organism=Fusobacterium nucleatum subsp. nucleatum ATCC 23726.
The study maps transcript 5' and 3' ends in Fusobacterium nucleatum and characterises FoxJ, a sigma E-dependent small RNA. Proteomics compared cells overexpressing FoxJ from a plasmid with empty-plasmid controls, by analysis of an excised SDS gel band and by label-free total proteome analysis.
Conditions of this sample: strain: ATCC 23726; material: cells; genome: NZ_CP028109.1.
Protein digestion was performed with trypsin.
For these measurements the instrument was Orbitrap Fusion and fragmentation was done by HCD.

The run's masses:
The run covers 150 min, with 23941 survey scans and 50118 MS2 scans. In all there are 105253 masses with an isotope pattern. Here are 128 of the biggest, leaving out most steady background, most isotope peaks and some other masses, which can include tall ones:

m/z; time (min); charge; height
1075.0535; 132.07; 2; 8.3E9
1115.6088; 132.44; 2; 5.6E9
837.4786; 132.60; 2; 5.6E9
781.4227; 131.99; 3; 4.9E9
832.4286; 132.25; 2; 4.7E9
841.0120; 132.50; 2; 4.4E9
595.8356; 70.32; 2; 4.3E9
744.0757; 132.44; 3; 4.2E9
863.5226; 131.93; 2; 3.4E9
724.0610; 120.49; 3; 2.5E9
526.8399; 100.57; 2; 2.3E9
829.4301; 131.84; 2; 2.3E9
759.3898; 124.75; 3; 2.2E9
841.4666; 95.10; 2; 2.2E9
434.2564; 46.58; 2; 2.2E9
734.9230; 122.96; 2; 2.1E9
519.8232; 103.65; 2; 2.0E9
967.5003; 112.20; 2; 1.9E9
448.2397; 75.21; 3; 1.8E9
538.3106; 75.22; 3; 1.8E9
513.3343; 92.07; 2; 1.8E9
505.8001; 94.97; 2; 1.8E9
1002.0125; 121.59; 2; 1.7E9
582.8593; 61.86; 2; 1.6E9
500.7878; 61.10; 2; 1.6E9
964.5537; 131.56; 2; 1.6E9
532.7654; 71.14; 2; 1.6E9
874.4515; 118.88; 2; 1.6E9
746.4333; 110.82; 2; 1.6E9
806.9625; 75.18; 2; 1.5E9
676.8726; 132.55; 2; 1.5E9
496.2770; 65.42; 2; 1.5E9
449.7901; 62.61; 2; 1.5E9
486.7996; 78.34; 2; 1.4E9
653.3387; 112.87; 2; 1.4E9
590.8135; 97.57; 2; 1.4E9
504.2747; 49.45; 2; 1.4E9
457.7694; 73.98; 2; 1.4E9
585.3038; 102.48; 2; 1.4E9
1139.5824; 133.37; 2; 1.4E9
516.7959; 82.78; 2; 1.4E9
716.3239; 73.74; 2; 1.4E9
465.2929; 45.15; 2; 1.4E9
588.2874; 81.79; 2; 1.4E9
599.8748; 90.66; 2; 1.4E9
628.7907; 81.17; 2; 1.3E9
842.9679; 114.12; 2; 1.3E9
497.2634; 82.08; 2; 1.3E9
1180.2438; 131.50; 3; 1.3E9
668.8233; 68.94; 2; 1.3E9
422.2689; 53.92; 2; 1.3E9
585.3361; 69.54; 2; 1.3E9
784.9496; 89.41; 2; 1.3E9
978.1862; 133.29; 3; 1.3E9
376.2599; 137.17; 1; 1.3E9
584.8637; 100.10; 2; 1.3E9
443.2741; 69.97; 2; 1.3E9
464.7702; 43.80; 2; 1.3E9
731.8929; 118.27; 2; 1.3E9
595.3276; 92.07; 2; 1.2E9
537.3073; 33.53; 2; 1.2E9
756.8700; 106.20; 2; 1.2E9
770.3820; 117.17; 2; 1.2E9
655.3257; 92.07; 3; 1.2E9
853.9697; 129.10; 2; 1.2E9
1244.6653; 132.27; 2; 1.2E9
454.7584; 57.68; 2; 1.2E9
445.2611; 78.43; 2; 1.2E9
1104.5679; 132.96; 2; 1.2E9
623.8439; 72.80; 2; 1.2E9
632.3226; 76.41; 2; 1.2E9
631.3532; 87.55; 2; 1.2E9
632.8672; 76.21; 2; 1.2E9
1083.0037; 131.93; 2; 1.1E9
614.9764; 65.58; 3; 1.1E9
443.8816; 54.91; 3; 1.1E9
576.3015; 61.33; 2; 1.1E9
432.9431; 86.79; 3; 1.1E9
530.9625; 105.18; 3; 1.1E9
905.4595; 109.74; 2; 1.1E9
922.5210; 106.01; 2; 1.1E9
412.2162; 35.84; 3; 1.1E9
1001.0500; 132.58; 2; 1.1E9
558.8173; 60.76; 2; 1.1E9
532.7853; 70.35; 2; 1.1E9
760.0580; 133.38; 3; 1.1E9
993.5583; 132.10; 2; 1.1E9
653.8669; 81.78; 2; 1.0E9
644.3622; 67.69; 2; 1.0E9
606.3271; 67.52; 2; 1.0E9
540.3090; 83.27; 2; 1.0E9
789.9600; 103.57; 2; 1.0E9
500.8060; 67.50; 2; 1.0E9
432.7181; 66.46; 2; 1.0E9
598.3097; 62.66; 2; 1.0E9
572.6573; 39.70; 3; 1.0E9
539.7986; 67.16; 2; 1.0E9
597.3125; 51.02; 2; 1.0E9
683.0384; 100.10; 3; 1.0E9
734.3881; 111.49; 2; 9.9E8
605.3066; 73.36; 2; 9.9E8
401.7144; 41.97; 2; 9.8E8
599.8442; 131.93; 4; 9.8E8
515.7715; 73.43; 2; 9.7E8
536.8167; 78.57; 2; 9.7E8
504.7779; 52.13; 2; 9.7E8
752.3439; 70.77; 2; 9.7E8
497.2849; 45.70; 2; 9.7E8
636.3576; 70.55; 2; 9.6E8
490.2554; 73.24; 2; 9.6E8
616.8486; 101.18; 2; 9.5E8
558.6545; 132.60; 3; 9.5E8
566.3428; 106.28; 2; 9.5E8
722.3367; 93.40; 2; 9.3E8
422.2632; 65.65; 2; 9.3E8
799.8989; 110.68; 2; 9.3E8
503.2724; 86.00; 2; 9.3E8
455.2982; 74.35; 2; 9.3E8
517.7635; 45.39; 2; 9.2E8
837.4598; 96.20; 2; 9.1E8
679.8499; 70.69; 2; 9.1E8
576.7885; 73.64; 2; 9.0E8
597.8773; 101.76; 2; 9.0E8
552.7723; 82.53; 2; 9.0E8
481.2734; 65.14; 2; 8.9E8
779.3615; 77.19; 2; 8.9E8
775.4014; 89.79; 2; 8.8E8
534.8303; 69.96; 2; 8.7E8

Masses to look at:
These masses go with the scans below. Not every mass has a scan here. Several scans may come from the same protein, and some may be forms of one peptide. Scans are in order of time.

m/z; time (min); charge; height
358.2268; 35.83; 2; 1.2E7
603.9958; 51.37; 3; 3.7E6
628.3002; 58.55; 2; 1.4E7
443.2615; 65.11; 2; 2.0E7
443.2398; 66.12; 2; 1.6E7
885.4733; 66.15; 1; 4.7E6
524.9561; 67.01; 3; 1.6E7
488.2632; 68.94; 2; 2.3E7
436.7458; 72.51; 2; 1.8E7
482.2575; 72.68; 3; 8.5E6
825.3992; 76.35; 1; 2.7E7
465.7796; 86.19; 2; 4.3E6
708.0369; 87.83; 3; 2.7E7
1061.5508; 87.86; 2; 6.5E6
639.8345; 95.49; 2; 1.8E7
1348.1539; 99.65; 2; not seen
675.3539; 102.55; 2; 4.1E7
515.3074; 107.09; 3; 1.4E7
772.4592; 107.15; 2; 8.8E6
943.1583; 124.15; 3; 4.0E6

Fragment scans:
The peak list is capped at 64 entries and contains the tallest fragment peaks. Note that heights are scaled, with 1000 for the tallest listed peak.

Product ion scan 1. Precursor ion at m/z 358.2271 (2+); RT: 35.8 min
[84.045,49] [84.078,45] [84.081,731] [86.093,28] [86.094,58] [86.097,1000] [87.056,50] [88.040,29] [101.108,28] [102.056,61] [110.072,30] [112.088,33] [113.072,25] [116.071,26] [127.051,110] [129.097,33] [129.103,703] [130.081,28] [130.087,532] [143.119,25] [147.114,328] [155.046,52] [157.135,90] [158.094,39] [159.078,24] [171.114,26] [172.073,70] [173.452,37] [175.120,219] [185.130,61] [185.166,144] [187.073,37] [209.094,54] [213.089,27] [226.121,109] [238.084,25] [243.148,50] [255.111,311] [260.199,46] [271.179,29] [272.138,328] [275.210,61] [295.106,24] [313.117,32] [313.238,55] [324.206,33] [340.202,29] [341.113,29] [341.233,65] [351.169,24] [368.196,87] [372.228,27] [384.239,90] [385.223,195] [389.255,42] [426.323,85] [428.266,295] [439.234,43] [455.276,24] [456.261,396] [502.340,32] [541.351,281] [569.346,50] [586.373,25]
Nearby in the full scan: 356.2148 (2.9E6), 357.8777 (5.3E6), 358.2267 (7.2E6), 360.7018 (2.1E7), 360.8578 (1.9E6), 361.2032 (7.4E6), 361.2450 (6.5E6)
Identified fragments: none
Plausible peptides: unknown

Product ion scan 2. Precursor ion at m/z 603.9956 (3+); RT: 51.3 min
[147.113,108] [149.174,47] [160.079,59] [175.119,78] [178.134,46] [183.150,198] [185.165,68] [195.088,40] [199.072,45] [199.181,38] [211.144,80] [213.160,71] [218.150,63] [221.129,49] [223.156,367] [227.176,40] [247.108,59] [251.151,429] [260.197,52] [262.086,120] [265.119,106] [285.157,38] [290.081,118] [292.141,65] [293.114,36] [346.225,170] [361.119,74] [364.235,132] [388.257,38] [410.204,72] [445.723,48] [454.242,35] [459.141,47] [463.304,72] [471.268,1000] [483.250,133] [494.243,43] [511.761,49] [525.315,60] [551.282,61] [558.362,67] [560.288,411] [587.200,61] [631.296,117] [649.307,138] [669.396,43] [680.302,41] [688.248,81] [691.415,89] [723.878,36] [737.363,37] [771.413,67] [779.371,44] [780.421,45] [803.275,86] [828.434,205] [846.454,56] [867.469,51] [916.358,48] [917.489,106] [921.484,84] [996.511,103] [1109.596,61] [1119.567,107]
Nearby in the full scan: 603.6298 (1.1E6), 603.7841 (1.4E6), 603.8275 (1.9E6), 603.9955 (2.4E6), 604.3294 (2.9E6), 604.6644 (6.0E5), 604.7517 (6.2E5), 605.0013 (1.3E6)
Identified fragments: y(1) at 175.119, internal IV-CO at 185.165, internal GH at 195.088, internal LI-CO at 199.181, internal IV at 213.160, a(2) at 223.156, internal LI at 227.176, b(2) at 251.151, internal PGH at 292.141, b(3)-H2O at 346.225, b(3) at 364.235, y(5)-NH3 at 454.242, b(4) at 463.304, y(5) at 471.268, y(10)^2 at 483.250, y(11)^2 at 511.761, y(12)-H2O^2 at 551.282, y(12)^2 at 560.288, b(6) at 691.415, y(15)^2 at 723.878, y(8) at 771.413, y(16)^2 at 780.421, y(9) at 828.434, y(12) at 1119.567
Plausible peptides:
1. HLIVIDPGHGGKDPGAAR 99%

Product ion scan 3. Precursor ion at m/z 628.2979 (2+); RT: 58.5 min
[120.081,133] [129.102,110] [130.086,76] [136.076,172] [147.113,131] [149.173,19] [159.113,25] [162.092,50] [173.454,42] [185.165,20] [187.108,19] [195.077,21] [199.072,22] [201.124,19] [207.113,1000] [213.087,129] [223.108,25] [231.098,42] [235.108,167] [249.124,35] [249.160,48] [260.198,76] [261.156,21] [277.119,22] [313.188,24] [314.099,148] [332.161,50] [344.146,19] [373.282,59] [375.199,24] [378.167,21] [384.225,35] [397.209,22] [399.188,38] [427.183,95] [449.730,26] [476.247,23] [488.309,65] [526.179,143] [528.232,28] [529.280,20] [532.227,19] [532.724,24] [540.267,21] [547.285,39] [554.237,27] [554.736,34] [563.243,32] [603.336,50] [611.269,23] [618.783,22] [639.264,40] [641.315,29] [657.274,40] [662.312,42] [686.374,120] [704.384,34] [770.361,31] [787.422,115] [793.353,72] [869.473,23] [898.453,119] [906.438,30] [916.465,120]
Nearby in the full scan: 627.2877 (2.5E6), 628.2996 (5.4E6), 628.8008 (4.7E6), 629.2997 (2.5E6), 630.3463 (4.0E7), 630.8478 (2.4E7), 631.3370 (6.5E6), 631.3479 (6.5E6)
Identified fragments: y(1)-H2O at 129.102, y(1)-NH3 at 130.086, immonium Y at 136.076, y(1) at 147.113, a(2) at 159.113, b(2) at 187.108, y(2) at 261.156, b(3)-H2O at 332.161, y(3) at 375.199, y(4) at 476.247, y(5) at 547.285, y(6) at 662.312, y(7) at 793.353, y(8) at 906.438
Plausible peptides:
1. VSYIMDATNNK 90%

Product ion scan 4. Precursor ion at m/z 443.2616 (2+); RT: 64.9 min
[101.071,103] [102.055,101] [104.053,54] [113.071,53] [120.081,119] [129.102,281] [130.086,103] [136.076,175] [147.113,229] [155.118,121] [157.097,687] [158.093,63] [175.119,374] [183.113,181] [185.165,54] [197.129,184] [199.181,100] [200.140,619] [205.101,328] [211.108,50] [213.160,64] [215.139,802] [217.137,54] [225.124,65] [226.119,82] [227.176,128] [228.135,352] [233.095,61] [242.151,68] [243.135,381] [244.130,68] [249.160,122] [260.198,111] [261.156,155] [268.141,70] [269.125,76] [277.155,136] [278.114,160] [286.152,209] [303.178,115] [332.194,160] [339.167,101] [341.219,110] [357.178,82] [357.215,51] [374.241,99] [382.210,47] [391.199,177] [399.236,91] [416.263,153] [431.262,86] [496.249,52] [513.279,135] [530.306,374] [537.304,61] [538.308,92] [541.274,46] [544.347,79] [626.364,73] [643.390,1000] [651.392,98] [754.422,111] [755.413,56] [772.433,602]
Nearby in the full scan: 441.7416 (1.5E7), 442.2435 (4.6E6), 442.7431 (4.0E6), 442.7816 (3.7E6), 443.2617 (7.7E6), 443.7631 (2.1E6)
Identified fragments: immonium Q at 101.071, immonium E at 102.055, y(1)-NH3 at 158.093, y(1) at 175.119, internal LN-CO at 200.140, a(2) at 215.139, b(2)-H2O at 225.124, internal LN at 228.135, internal LQ at 242.151, b(2) at 243.135, y(2)-NH3 at 286.152, y(2) at 303.178, internal ELN-H2O at 339.167, internal LNL at 341.219, internal ELN at 357.178, y(3)-NH3 at 399.236, y(3) at 416.263, y(4)-NH3 at 513.279, y(4) at 530.306, y(5)-NH3 at 626.364, y(5) at 643.390, y(6)-H2O at 754.422, y(6)-NH3 at 755.413, y(6) at 772.433
Plausible peptides:
1. IELNLQR 99%

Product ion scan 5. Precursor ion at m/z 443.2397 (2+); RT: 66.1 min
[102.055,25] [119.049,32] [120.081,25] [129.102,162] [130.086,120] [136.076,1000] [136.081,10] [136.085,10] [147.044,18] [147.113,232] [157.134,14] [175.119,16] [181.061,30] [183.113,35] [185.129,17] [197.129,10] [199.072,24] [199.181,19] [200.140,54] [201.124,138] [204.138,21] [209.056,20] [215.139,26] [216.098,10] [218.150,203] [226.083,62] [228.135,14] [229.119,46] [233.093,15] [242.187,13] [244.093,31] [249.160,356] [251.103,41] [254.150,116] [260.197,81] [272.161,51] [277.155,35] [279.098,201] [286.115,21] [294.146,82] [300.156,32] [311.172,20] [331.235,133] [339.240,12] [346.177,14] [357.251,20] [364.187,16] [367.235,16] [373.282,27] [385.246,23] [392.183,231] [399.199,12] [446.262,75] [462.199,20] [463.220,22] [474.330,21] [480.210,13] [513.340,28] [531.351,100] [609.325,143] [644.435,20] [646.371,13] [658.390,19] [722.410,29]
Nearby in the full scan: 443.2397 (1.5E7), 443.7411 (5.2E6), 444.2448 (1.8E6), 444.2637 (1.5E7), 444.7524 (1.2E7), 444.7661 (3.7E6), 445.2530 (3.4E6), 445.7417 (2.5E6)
Identified fragments: y(1)-H2O at 129.102, y(1)-NH3 at 130.086, immonium Y at 136.076, y(1) at 147.113, internal LA-CO at 157.134, internal LA at 185.129, y(2)-H2O at 200.140, y(2)-NH3 at 201.124, y(2) at 218.150, internal DL at 229.119, a(2) at 249.160, internal YD-CO at 251.103, b(2) at 277.155, internal YD at 279.098, internal DLA at 300.156, y(3) at 331.235, internal IYD at 392.183, y(4) at 446.262, internal YDLA at 463.220, y(5) at 609.325, y(6) at 722.410
Plausible peptides:
1. YIYDLAK 98%

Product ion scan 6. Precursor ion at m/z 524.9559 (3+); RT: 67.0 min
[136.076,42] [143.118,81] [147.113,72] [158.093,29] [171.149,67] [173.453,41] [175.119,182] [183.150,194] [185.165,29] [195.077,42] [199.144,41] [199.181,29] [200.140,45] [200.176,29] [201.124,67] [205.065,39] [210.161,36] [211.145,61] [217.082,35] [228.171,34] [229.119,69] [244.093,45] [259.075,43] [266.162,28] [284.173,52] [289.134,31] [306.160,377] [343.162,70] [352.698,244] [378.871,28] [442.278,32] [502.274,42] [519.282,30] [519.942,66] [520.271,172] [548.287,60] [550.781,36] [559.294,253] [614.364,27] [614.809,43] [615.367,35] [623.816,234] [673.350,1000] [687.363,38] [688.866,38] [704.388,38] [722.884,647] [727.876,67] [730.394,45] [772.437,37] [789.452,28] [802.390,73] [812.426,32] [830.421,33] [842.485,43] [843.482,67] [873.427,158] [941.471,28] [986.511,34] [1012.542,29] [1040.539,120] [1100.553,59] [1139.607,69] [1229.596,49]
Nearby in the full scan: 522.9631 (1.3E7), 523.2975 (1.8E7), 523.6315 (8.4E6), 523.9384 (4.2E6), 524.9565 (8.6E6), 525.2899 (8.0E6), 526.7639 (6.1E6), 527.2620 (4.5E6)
Identified fragments: y(1)-NH3 at 158.093, internal VV-CO at 171.149, y(1) at 175.119, internal VV at 199.144, a(2) at 200.176, internal VE-CO at 201.124, b(2)-H2O at 210.161, b(2)-NH3 at 211.145, b(2) at 228.171, internal VE at 229.119, internal EN at 244.093, y(2)-NH3 at 289.134, y(2) at 306.160, internal VEN at 343.162, y(5)^2 at 352.698, y(8)^2 at 502.274, precursor-NH3^3 at 519.282, y(4) at 548.287, y(9)-NH3^2 at 550.781, y(9)^2 at 559.294, y(10)-H2O^2 at 614.809, y(10)^2 at 623.816, y(11)^2 at 673.350, y(5)-NH3 at 687.363, y(5) at 704.388, y(12)^2 at 722.884, y(6)-NH3 at 802.390, y(7)-NH3 at 873.427, y(8)-NH3 at 986.511, y(9)-NH3 at 1100.553, y(10)-NH3 at 1229.596
Plausible peptides:
1. KVVENIADRLEMR 99%

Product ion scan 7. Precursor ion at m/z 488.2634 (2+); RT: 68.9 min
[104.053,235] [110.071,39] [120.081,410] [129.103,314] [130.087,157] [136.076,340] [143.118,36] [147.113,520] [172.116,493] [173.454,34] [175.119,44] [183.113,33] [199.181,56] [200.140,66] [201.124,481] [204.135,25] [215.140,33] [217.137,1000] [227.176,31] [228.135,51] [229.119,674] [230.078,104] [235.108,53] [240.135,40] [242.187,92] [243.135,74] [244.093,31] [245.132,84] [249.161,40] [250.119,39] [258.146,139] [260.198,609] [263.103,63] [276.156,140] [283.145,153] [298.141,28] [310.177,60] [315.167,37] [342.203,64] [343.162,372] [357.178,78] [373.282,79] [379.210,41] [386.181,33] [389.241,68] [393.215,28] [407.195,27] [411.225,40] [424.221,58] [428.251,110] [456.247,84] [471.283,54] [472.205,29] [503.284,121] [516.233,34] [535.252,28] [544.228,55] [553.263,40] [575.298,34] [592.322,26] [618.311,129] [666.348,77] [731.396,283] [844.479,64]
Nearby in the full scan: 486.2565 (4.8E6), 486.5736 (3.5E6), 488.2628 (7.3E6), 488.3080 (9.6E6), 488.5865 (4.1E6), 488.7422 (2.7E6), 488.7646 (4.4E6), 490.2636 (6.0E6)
Identified fragments: immonium M at 104.053, y(1)-H2O at 129.103, y(1)-NH3 at 130.087, y(1) at 147.113, a(2) at 217.137, b(2) at 245.132, y(2)-H2O at 258.146, y(2) at 276.156, internal ILD at 342.203, internal LDN at 343.162, internal NIE at 357.178, y(3) at 389.241, internal ILDN at 456.247, internal DNIE at 472.205, y(4) at 503.284, y(5) at 618.311, y(6) at 731.396, y(7) at 844.479
Plausible peptides:
1. MILDNIEK 99%

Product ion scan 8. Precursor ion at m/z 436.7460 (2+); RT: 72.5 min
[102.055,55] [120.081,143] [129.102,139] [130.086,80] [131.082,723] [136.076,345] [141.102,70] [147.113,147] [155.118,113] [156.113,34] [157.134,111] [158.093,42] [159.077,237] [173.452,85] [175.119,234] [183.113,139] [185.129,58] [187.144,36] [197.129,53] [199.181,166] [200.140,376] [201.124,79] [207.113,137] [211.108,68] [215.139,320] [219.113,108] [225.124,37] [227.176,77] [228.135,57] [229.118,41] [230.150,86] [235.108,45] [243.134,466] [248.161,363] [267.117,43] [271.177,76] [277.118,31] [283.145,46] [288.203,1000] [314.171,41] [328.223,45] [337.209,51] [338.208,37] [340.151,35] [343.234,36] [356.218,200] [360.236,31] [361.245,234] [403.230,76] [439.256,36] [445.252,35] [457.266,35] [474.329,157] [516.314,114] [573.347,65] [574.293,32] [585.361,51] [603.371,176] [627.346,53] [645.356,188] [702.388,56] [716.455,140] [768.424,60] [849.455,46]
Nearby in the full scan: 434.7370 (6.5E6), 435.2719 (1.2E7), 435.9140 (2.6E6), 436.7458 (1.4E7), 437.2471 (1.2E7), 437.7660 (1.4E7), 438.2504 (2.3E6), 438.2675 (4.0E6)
Identified fragments: immonium E at 102.055, y(1)-NH3 at 158.093, y(1) at 175.119, a(2) at 200.140, b(2)-NH3 at 211.108, b(2) at 228.135, y(2)-NH3 at 271.177, y(2) at 288.203, internal LEL-H2O at 338.208, b(3)-NH3 at 340.151, internal LEL at 356.218, y(3) at 403.230, y(4) at 516.314, y(5)-H2O at 627.346, y(5) at 645.356
Plausible peptides:
1. NLELDIR 98%
Another precursor seems to contribute: IIAYFENVGRK, charge 3, m/z 437.25; its peaks: y(1) at 147.113, b(2) at 227.176, y(3) at 360.236, y(5) at 573.347, y(6) at 702.388, y(7) at 849.455

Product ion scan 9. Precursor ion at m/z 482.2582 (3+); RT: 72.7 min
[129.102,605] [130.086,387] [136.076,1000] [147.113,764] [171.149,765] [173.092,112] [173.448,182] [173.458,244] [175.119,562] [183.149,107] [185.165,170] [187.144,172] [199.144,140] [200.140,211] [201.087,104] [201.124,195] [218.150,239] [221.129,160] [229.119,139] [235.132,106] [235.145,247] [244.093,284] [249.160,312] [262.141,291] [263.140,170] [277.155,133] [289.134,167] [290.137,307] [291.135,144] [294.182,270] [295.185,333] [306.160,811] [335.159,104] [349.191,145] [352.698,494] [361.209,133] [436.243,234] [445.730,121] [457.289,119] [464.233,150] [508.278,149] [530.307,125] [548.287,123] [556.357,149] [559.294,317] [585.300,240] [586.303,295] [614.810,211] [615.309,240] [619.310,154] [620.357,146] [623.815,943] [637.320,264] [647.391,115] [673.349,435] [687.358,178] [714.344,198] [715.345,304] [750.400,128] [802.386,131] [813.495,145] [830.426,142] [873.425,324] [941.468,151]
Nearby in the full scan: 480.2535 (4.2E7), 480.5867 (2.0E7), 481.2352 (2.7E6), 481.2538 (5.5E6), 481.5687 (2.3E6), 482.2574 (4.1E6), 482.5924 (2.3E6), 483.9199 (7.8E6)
Relative to scan 6, the neutral mass is about 128.09 Da lighter. The peaks in common include that scan's y(1), y(2), y(4), y(5)^2, y(9)^2, y(10)^2 and y(11)^2.
Identified fragments: a(2) at 171.149, y(1) at 175.119, b(2) at 199.144, y(2)-NH3 at 289.134, y(2) at 306.160, y(5)^2 at 352.698, y(7)^2 at 445.730, y(4) at 548.287, y(9)^2 at 559.294, y(10)-H2O^2 at 614.810, y(10)-H2O^2+i at 615.309, y(10)^2 at 623.815, y(11)^2 at 673.349, y(5)-NH3 at 687.358, y(6)-NH3 at 802.386, y(7)-NH3 at 873.425
Plausible peptides:
1. VVENIADRLEMR 99%

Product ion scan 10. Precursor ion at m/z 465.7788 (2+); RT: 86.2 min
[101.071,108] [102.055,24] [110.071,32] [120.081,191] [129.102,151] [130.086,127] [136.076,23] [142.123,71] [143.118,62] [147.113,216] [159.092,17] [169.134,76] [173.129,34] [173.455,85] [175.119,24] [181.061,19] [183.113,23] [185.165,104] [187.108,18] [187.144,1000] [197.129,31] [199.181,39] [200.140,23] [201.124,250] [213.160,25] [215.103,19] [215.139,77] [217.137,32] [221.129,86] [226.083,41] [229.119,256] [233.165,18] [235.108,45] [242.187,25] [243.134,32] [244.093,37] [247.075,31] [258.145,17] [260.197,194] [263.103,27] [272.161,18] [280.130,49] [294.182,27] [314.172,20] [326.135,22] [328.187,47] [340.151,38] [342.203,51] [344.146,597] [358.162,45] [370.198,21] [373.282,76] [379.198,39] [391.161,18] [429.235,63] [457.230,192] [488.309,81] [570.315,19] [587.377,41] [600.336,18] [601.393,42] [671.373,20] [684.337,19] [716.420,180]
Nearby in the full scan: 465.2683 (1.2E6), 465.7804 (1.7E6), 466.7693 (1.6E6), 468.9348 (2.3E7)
Identified fragments: y(1)-H2O at 129.102, y(1)-NH3 at 130.086, y(1) at 147.113, a(2) at 187.144, b(2)-H2O at 197.129, b(2) at 215.139, y(2)-H2O at 242.187, y(2) at 260.197, internal IDI at 342.203, internal DID at 344.146, y(3) at 373.282, internal IDID at 457.230, y(4) at 488.309, y(5) at 601.393, y(6) at 716.420
Plausible peptides:
1. TIDIDLIK 95%

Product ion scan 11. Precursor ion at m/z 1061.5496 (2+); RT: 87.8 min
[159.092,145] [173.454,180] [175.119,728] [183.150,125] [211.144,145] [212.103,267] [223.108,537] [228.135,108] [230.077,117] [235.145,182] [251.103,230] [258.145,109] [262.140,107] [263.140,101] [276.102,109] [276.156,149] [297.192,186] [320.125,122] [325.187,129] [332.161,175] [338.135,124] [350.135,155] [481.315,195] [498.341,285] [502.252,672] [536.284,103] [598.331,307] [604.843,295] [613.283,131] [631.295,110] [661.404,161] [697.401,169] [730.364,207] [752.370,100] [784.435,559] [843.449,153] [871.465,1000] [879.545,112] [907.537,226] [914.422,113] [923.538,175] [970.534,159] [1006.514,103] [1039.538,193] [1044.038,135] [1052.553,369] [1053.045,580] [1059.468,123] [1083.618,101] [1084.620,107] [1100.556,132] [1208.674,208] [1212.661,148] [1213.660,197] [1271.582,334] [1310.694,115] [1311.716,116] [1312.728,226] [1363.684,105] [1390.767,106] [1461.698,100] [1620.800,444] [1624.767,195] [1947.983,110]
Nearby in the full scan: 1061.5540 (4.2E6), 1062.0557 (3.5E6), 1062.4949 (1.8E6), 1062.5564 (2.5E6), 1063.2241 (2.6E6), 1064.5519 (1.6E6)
Identified fragments: y(1) at 175.119, b(3) at 212.103, internal GGL at 228.135, a(4) at 297.192, b(4) at 325.187, y(4)-NH3 at 481.315, y(4) at 498.341, b(7)-H2O at 536.284, y(5) at 661.404, b(11) at 914.422, y(7) at 923.538, precursor-H2O^2 at 1052.553, precursor-NH3^2 at 1053.045, y(9) at 1208.674, b(15) at 1461.698, b(16) at 1624.767, b(19) at 1947.983
Plausible peptides:
1. PGGLGTATSGDREYVYPLLR 90%

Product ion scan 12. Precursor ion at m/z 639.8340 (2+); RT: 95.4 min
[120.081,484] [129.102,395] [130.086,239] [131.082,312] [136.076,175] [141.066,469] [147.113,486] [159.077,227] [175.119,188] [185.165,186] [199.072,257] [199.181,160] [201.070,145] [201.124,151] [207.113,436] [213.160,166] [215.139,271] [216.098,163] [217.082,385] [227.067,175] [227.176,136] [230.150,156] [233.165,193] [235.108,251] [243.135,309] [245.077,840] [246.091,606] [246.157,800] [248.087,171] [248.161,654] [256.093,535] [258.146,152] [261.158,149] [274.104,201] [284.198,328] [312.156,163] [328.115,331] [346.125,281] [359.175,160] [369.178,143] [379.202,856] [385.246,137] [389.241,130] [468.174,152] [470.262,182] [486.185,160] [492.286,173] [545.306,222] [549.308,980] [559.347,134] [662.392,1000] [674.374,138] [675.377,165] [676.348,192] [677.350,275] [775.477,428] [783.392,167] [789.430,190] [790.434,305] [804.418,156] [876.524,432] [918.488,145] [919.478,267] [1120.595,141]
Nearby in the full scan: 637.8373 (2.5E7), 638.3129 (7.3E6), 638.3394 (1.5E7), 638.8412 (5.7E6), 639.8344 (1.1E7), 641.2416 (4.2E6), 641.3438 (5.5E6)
Identified fragments: y(1)-H2O at 129.102, y(1)-NH3 at 130.086, a(2) at 131.082, b(2)-H2O at 141.066, y(1) at 147.113, b(2) at 159.077, y(2)-H2O at 230.150, y(2) at 248.161, b(3)-H2O at 256.093, b(3) at 274.104, internal ILG at 284.198, internal TDE-H2O at 328.115, internal TDE at 346.125, y(3) at 379.202, internal TILG at 385.246, b(5)-H2O at 486.185, y(4) at 492.286, y(5) at 549.308, y(6) at 662.392, y(7) at 775.477, y(8) at 876.524, y(10) at 1120.595
Plausible peptides:
1. GTDETILGIMTK 99%

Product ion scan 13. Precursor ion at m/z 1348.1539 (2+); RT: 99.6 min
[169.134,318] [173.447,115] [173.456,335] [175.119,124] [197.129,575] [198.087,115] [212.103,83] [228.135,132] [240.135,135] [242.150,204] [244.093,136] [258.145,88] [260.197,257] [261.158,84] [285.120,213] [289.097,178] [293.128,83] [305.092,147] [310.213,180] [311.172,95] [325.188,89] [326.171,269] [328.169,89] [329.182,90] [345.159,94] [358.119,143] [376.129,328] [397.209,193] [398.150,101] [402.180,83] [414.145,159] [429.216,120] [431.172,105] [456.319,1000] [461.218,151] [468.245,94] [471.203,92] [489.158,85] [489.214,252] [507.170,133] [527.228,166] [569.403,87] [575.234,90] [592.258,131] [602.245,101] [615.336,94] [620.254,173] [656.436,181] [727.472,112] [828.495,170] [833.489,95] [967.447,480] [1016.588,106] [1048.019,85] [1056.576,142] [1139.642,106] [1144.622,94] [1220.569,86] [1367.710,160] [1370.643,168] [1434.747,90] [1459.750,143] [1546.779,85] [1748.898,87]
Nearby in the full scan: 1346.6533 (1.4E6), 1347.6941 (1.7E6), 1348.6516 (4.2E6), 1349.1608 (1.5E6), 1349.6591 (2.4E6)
Identified fragments: y(2) at 260.197, internal GC(+57.02)A at 289.097, internal SGC(+57.02) at 305.092, internal LPV at 310.213, internal PVM at 328.169, internal C(+57.02)AL at 345.159, internal SGC(+57.02)A at 376.129, internal GC(+57.02)AL at 402.180, internal PVMT at 429.216, internal NQGM at 431.172, y(4) at 456.319, b(5)-H2O at 489.158, b(5) at 507.170, y(5) at 569.403, a(6) at 592.258, b(6)-H2O at 602.245, b(6) at 620.254, y(6) at 656.436, y(7) at 727.472, y(10) at 1016.588, y(15) at 1459.750, y(16) at 1546.779, y(18) at 1748.898
Plausible peptides:
1. MSGC(+57.02)ALPVMTTSGSGNQGMTASLPVIK 90%

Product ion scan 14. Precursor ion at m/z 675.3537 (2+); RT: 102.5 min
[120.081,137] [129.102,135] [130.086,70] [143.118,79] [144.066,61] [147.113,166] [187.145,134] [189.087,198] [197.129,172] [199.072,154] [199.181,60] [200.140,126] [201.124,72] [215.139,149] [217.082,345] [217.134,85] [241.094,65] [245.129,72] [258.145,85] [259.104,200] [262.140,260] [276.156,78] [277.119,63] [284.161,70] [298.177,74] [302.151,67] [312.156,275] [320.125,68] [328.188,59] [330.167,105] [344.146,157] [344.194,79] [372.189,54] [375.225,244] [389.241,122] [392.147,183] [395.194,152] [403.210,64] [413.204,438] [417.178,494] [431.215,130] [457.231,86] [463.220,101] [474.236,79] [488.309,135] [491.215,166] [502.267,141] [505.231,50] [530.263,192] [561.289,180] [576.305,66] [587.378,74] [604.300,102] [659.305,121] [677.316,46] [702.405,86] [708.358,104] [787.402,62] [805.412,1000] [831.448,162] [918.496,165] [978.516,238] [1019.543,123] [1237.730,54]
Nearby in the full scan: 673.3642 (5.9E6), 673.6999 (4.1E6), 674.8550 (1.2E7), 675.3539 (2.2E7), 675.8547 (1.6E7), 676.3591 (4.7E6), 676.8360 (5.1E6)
Identified fragments: immonium F at 120.081, y(1)-H2O at 129.102, y(1)-NH3 at 130.086, y(1) at 147.113, b(3)-H2O at 241.094, b(3) at 259.104, y(2) at 262.140, internal DVI at 328.188, internal EDV at 344.146, a(4) at 344.194, b(4) at 372.189, y(3) at 375.225, internal FED at 392.147, internal EDVI at 457.231, y(4) at 488.309, internal FEDV at 491.215, internal LFED at 505.231, y(5) at 587.378, y(6) at 702.405, y(7) at 831.448, y(8) at 978.516
Plausible peptides:
1. GSNLFEDVIIDK 99%
Another precursor seems to contribute: DTLTLPFGDIEK, charge 2, m/z 674.85; its peaks: b(2) at 217.082, y(2) at 276.156, b(3) at 330.167, y(3) at 389.241, b(4) at 431.215, y(5) at 561.289, y(6) at 708.358, y(7) at 805.412, y(8) at 918.496, y(9) at 1019.543

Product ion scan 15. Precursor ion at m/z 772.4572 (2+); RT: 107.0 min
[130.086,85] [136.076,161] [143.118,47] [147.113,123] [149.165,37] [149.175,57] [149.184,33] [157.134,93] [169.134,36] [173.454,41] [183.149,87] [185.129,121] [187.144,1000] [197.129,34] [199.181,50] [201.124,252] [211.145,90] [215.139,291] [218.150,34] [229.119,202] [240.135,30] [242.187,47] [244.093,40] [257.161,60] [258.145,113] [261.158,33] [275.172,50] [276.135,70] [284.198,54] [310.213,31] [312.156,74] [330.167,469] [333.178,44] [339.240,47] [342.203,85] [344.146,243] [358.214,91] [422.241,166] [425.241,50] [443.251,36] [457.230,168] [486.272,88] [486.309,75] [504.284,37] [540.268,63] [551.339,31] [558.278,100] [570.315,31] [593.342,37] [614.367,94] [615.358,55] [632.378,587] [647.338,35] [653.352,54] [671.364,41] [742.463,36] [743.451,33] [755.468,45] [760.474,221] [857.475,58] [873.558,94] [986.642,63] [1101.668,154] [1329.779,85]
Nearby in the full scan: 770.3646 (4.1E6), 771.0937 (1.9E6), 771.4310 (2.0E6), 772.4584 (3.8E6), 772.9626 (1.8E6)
Relative to scan 10, the neutral mass is about 613.36 Da heavier. Recurring here: that scan's b(2) and y(1). Shifted by that mass: that scan's y(2) to 873.558 (y(7) here), y(3) to 986.642 (y(8) here), y(4) to 1101.668 (y(9) here), y(6) to 1329.779 (y(11) here).
Identified fragments: y(1)-NH3 at 130.086, y(1) at 147.113, internal PI-CO at 183.149, a(2) at 187.144, b(2)-H2O at 197.129, internal ID-CO at 201.124, internal PI at 211.145, b(2) at 215.139, internal ID at 229.119, internal IK at 242.187, y(2)-H2O at 257.161, y(2)-NH3 at 258.145, internal IF at 261.158, y(2) at 275.172, internal FQ at 276.135, b(3)-H2O at 312.156, b(3) at 330.167, internal IKP at 339.240, internal IDI at 342.203, internal DID at 344.146, internal PIF at 358.214, y(3) at 422.241, b(4)-H2O at 425.241, b(4) at 443.251, internal IDID at 457.230, internal PIFQ at 486.272, internal KPIF at 486.309, b(5)-H2O at 540.268, y(9)^2 at 551.339, b(5) at 558.278, y(5)-NH3 at 615.358, y(5) at 632.378, b(6)-H2O at 653.352, b(6) at 671.364, y(6)-NH3 at 743.451, y(6) at 760.474, y(7) at 873.558, y(8) at 986.642, y(9) at 1101.668, y(11) at 1329.779
Plausible peptides:
1. TIDIDLIKPIFQK 99%

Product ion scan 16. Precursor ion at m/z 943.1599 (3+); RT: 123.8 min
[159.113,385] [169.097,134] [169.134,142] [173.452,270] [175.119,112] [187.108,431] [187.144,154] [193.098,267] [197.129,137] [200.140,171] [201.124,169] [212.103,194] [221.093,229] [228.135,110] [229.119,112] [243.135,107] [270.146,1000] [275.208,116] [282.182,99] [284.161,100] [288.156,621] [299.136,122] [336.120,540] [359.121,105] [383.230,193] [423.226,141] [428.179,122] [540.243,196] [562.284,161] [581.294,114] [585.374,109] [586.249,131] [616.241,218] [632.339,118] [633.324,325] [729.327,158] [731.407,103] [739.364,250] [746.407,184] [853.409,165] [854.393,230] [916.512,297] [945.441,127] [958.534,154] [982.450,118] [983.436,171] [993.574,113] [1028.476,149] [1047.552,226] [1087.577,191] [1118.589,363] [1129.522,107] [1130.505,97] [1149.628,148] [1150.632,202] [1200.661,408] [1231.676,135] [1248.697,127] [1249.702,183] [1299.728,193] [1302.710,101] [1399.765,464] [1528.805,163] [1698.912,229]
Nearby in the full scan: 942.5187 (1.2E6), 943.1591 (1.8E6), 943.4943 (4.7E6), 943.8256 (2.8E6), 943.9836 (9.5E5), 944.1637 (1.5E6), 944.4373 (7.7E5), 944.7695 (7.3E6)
Identified fragments: a(2) at 159.113, b(2)-H2O at 169.097, b(2) at 187.108, internal VT at 201.124, internal PN at 212.103, internal IE at 243.135, b(3)-H2O at 270.146, y(2) at 275.208, internal PAI at 282.182, b(3) at 288.156, internal PNS at 299.136, internal AGDD at 359.121, b(4)-H2O at 383.230, internal PNSE at 428.179, y(5) at 562.284, internal PNSEGM at 616.241, y(6) at 633.324, y(7) at 746.407, y(9) at 916.512, y(10) at 1047.552, y(11) at 1118.589, y(12) at 1231.676, y(13) at 1302.710, y(14) at 1399.765, y(15) at 1528.805, y(17) at 1698.912
Plausible peptides:
1. SVTIPNSEGMIGIEPAIAMGLIAGDDKK 99%

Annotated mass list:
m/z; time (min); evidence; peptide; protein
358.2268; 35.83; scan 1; no label; -
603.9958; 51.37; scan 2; HLIVIDPGHGGKDPGAAR; amiD3
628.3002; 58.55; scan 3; VSYIMDATNNK; amiD3
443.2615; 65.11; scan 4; IELNLQR; amiD3
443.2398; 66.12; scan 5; YIYDLAK; FN1147
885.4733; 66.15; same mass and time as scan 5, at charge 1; YIYDLAK; FN1147
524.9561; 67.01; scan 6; KVVENIADRLEMR; amiD3
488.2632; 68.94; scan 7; MILDNIEK; FN1147
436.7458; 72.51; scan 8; NLELDIR; amiD3
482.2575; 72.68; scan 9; VVENIADRLEMR; amiD3
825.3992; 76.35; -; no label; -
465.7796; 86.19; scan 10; TIDIDLIK; FN1147
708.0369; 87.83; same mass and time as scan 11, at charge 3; PGGLGTATSGDREYVYPLLR; kdsA
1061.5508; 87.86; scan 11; PGGLGTATSGDREYVYPLLR; kdsA
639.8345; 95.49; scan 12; GTDETILGIMTK; FN1147
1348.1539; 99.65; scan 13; MSGC(+57.02)ALPVMTTSGSGNQGMTASLPVIK; FN1147
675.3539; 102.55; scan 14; GSNLFEDVIIDK; amiD3
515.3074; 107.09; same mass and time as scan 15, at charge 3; TIDIDLIKPIFQK; FN1147
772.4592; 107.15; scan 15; TIDIDLIKPIFQK; FN1147
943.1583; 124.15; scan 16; SVTIPNSEGMIGIEPAIAMGLIAGDDKK; FN1147

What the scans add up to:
- Scans 2, 3, 4, 6, 8, 9 and 14: 7 peptides of N-acetylmuramoyl-L-alanine amidase (amiD3, D5RBU0). These scans cover residues 28-46, 61-78, 84-101 and 226-238 of its 297 residues.
- Scans 5, 7, 10, 12, 13, 15 and 16: 7 peptides of UPF0597 protein FN1147 (FN1147, Q8REF9). These scans cover residues 60-87, 181-200, 224-231, 254-280 and 416-427 of its 427 residues.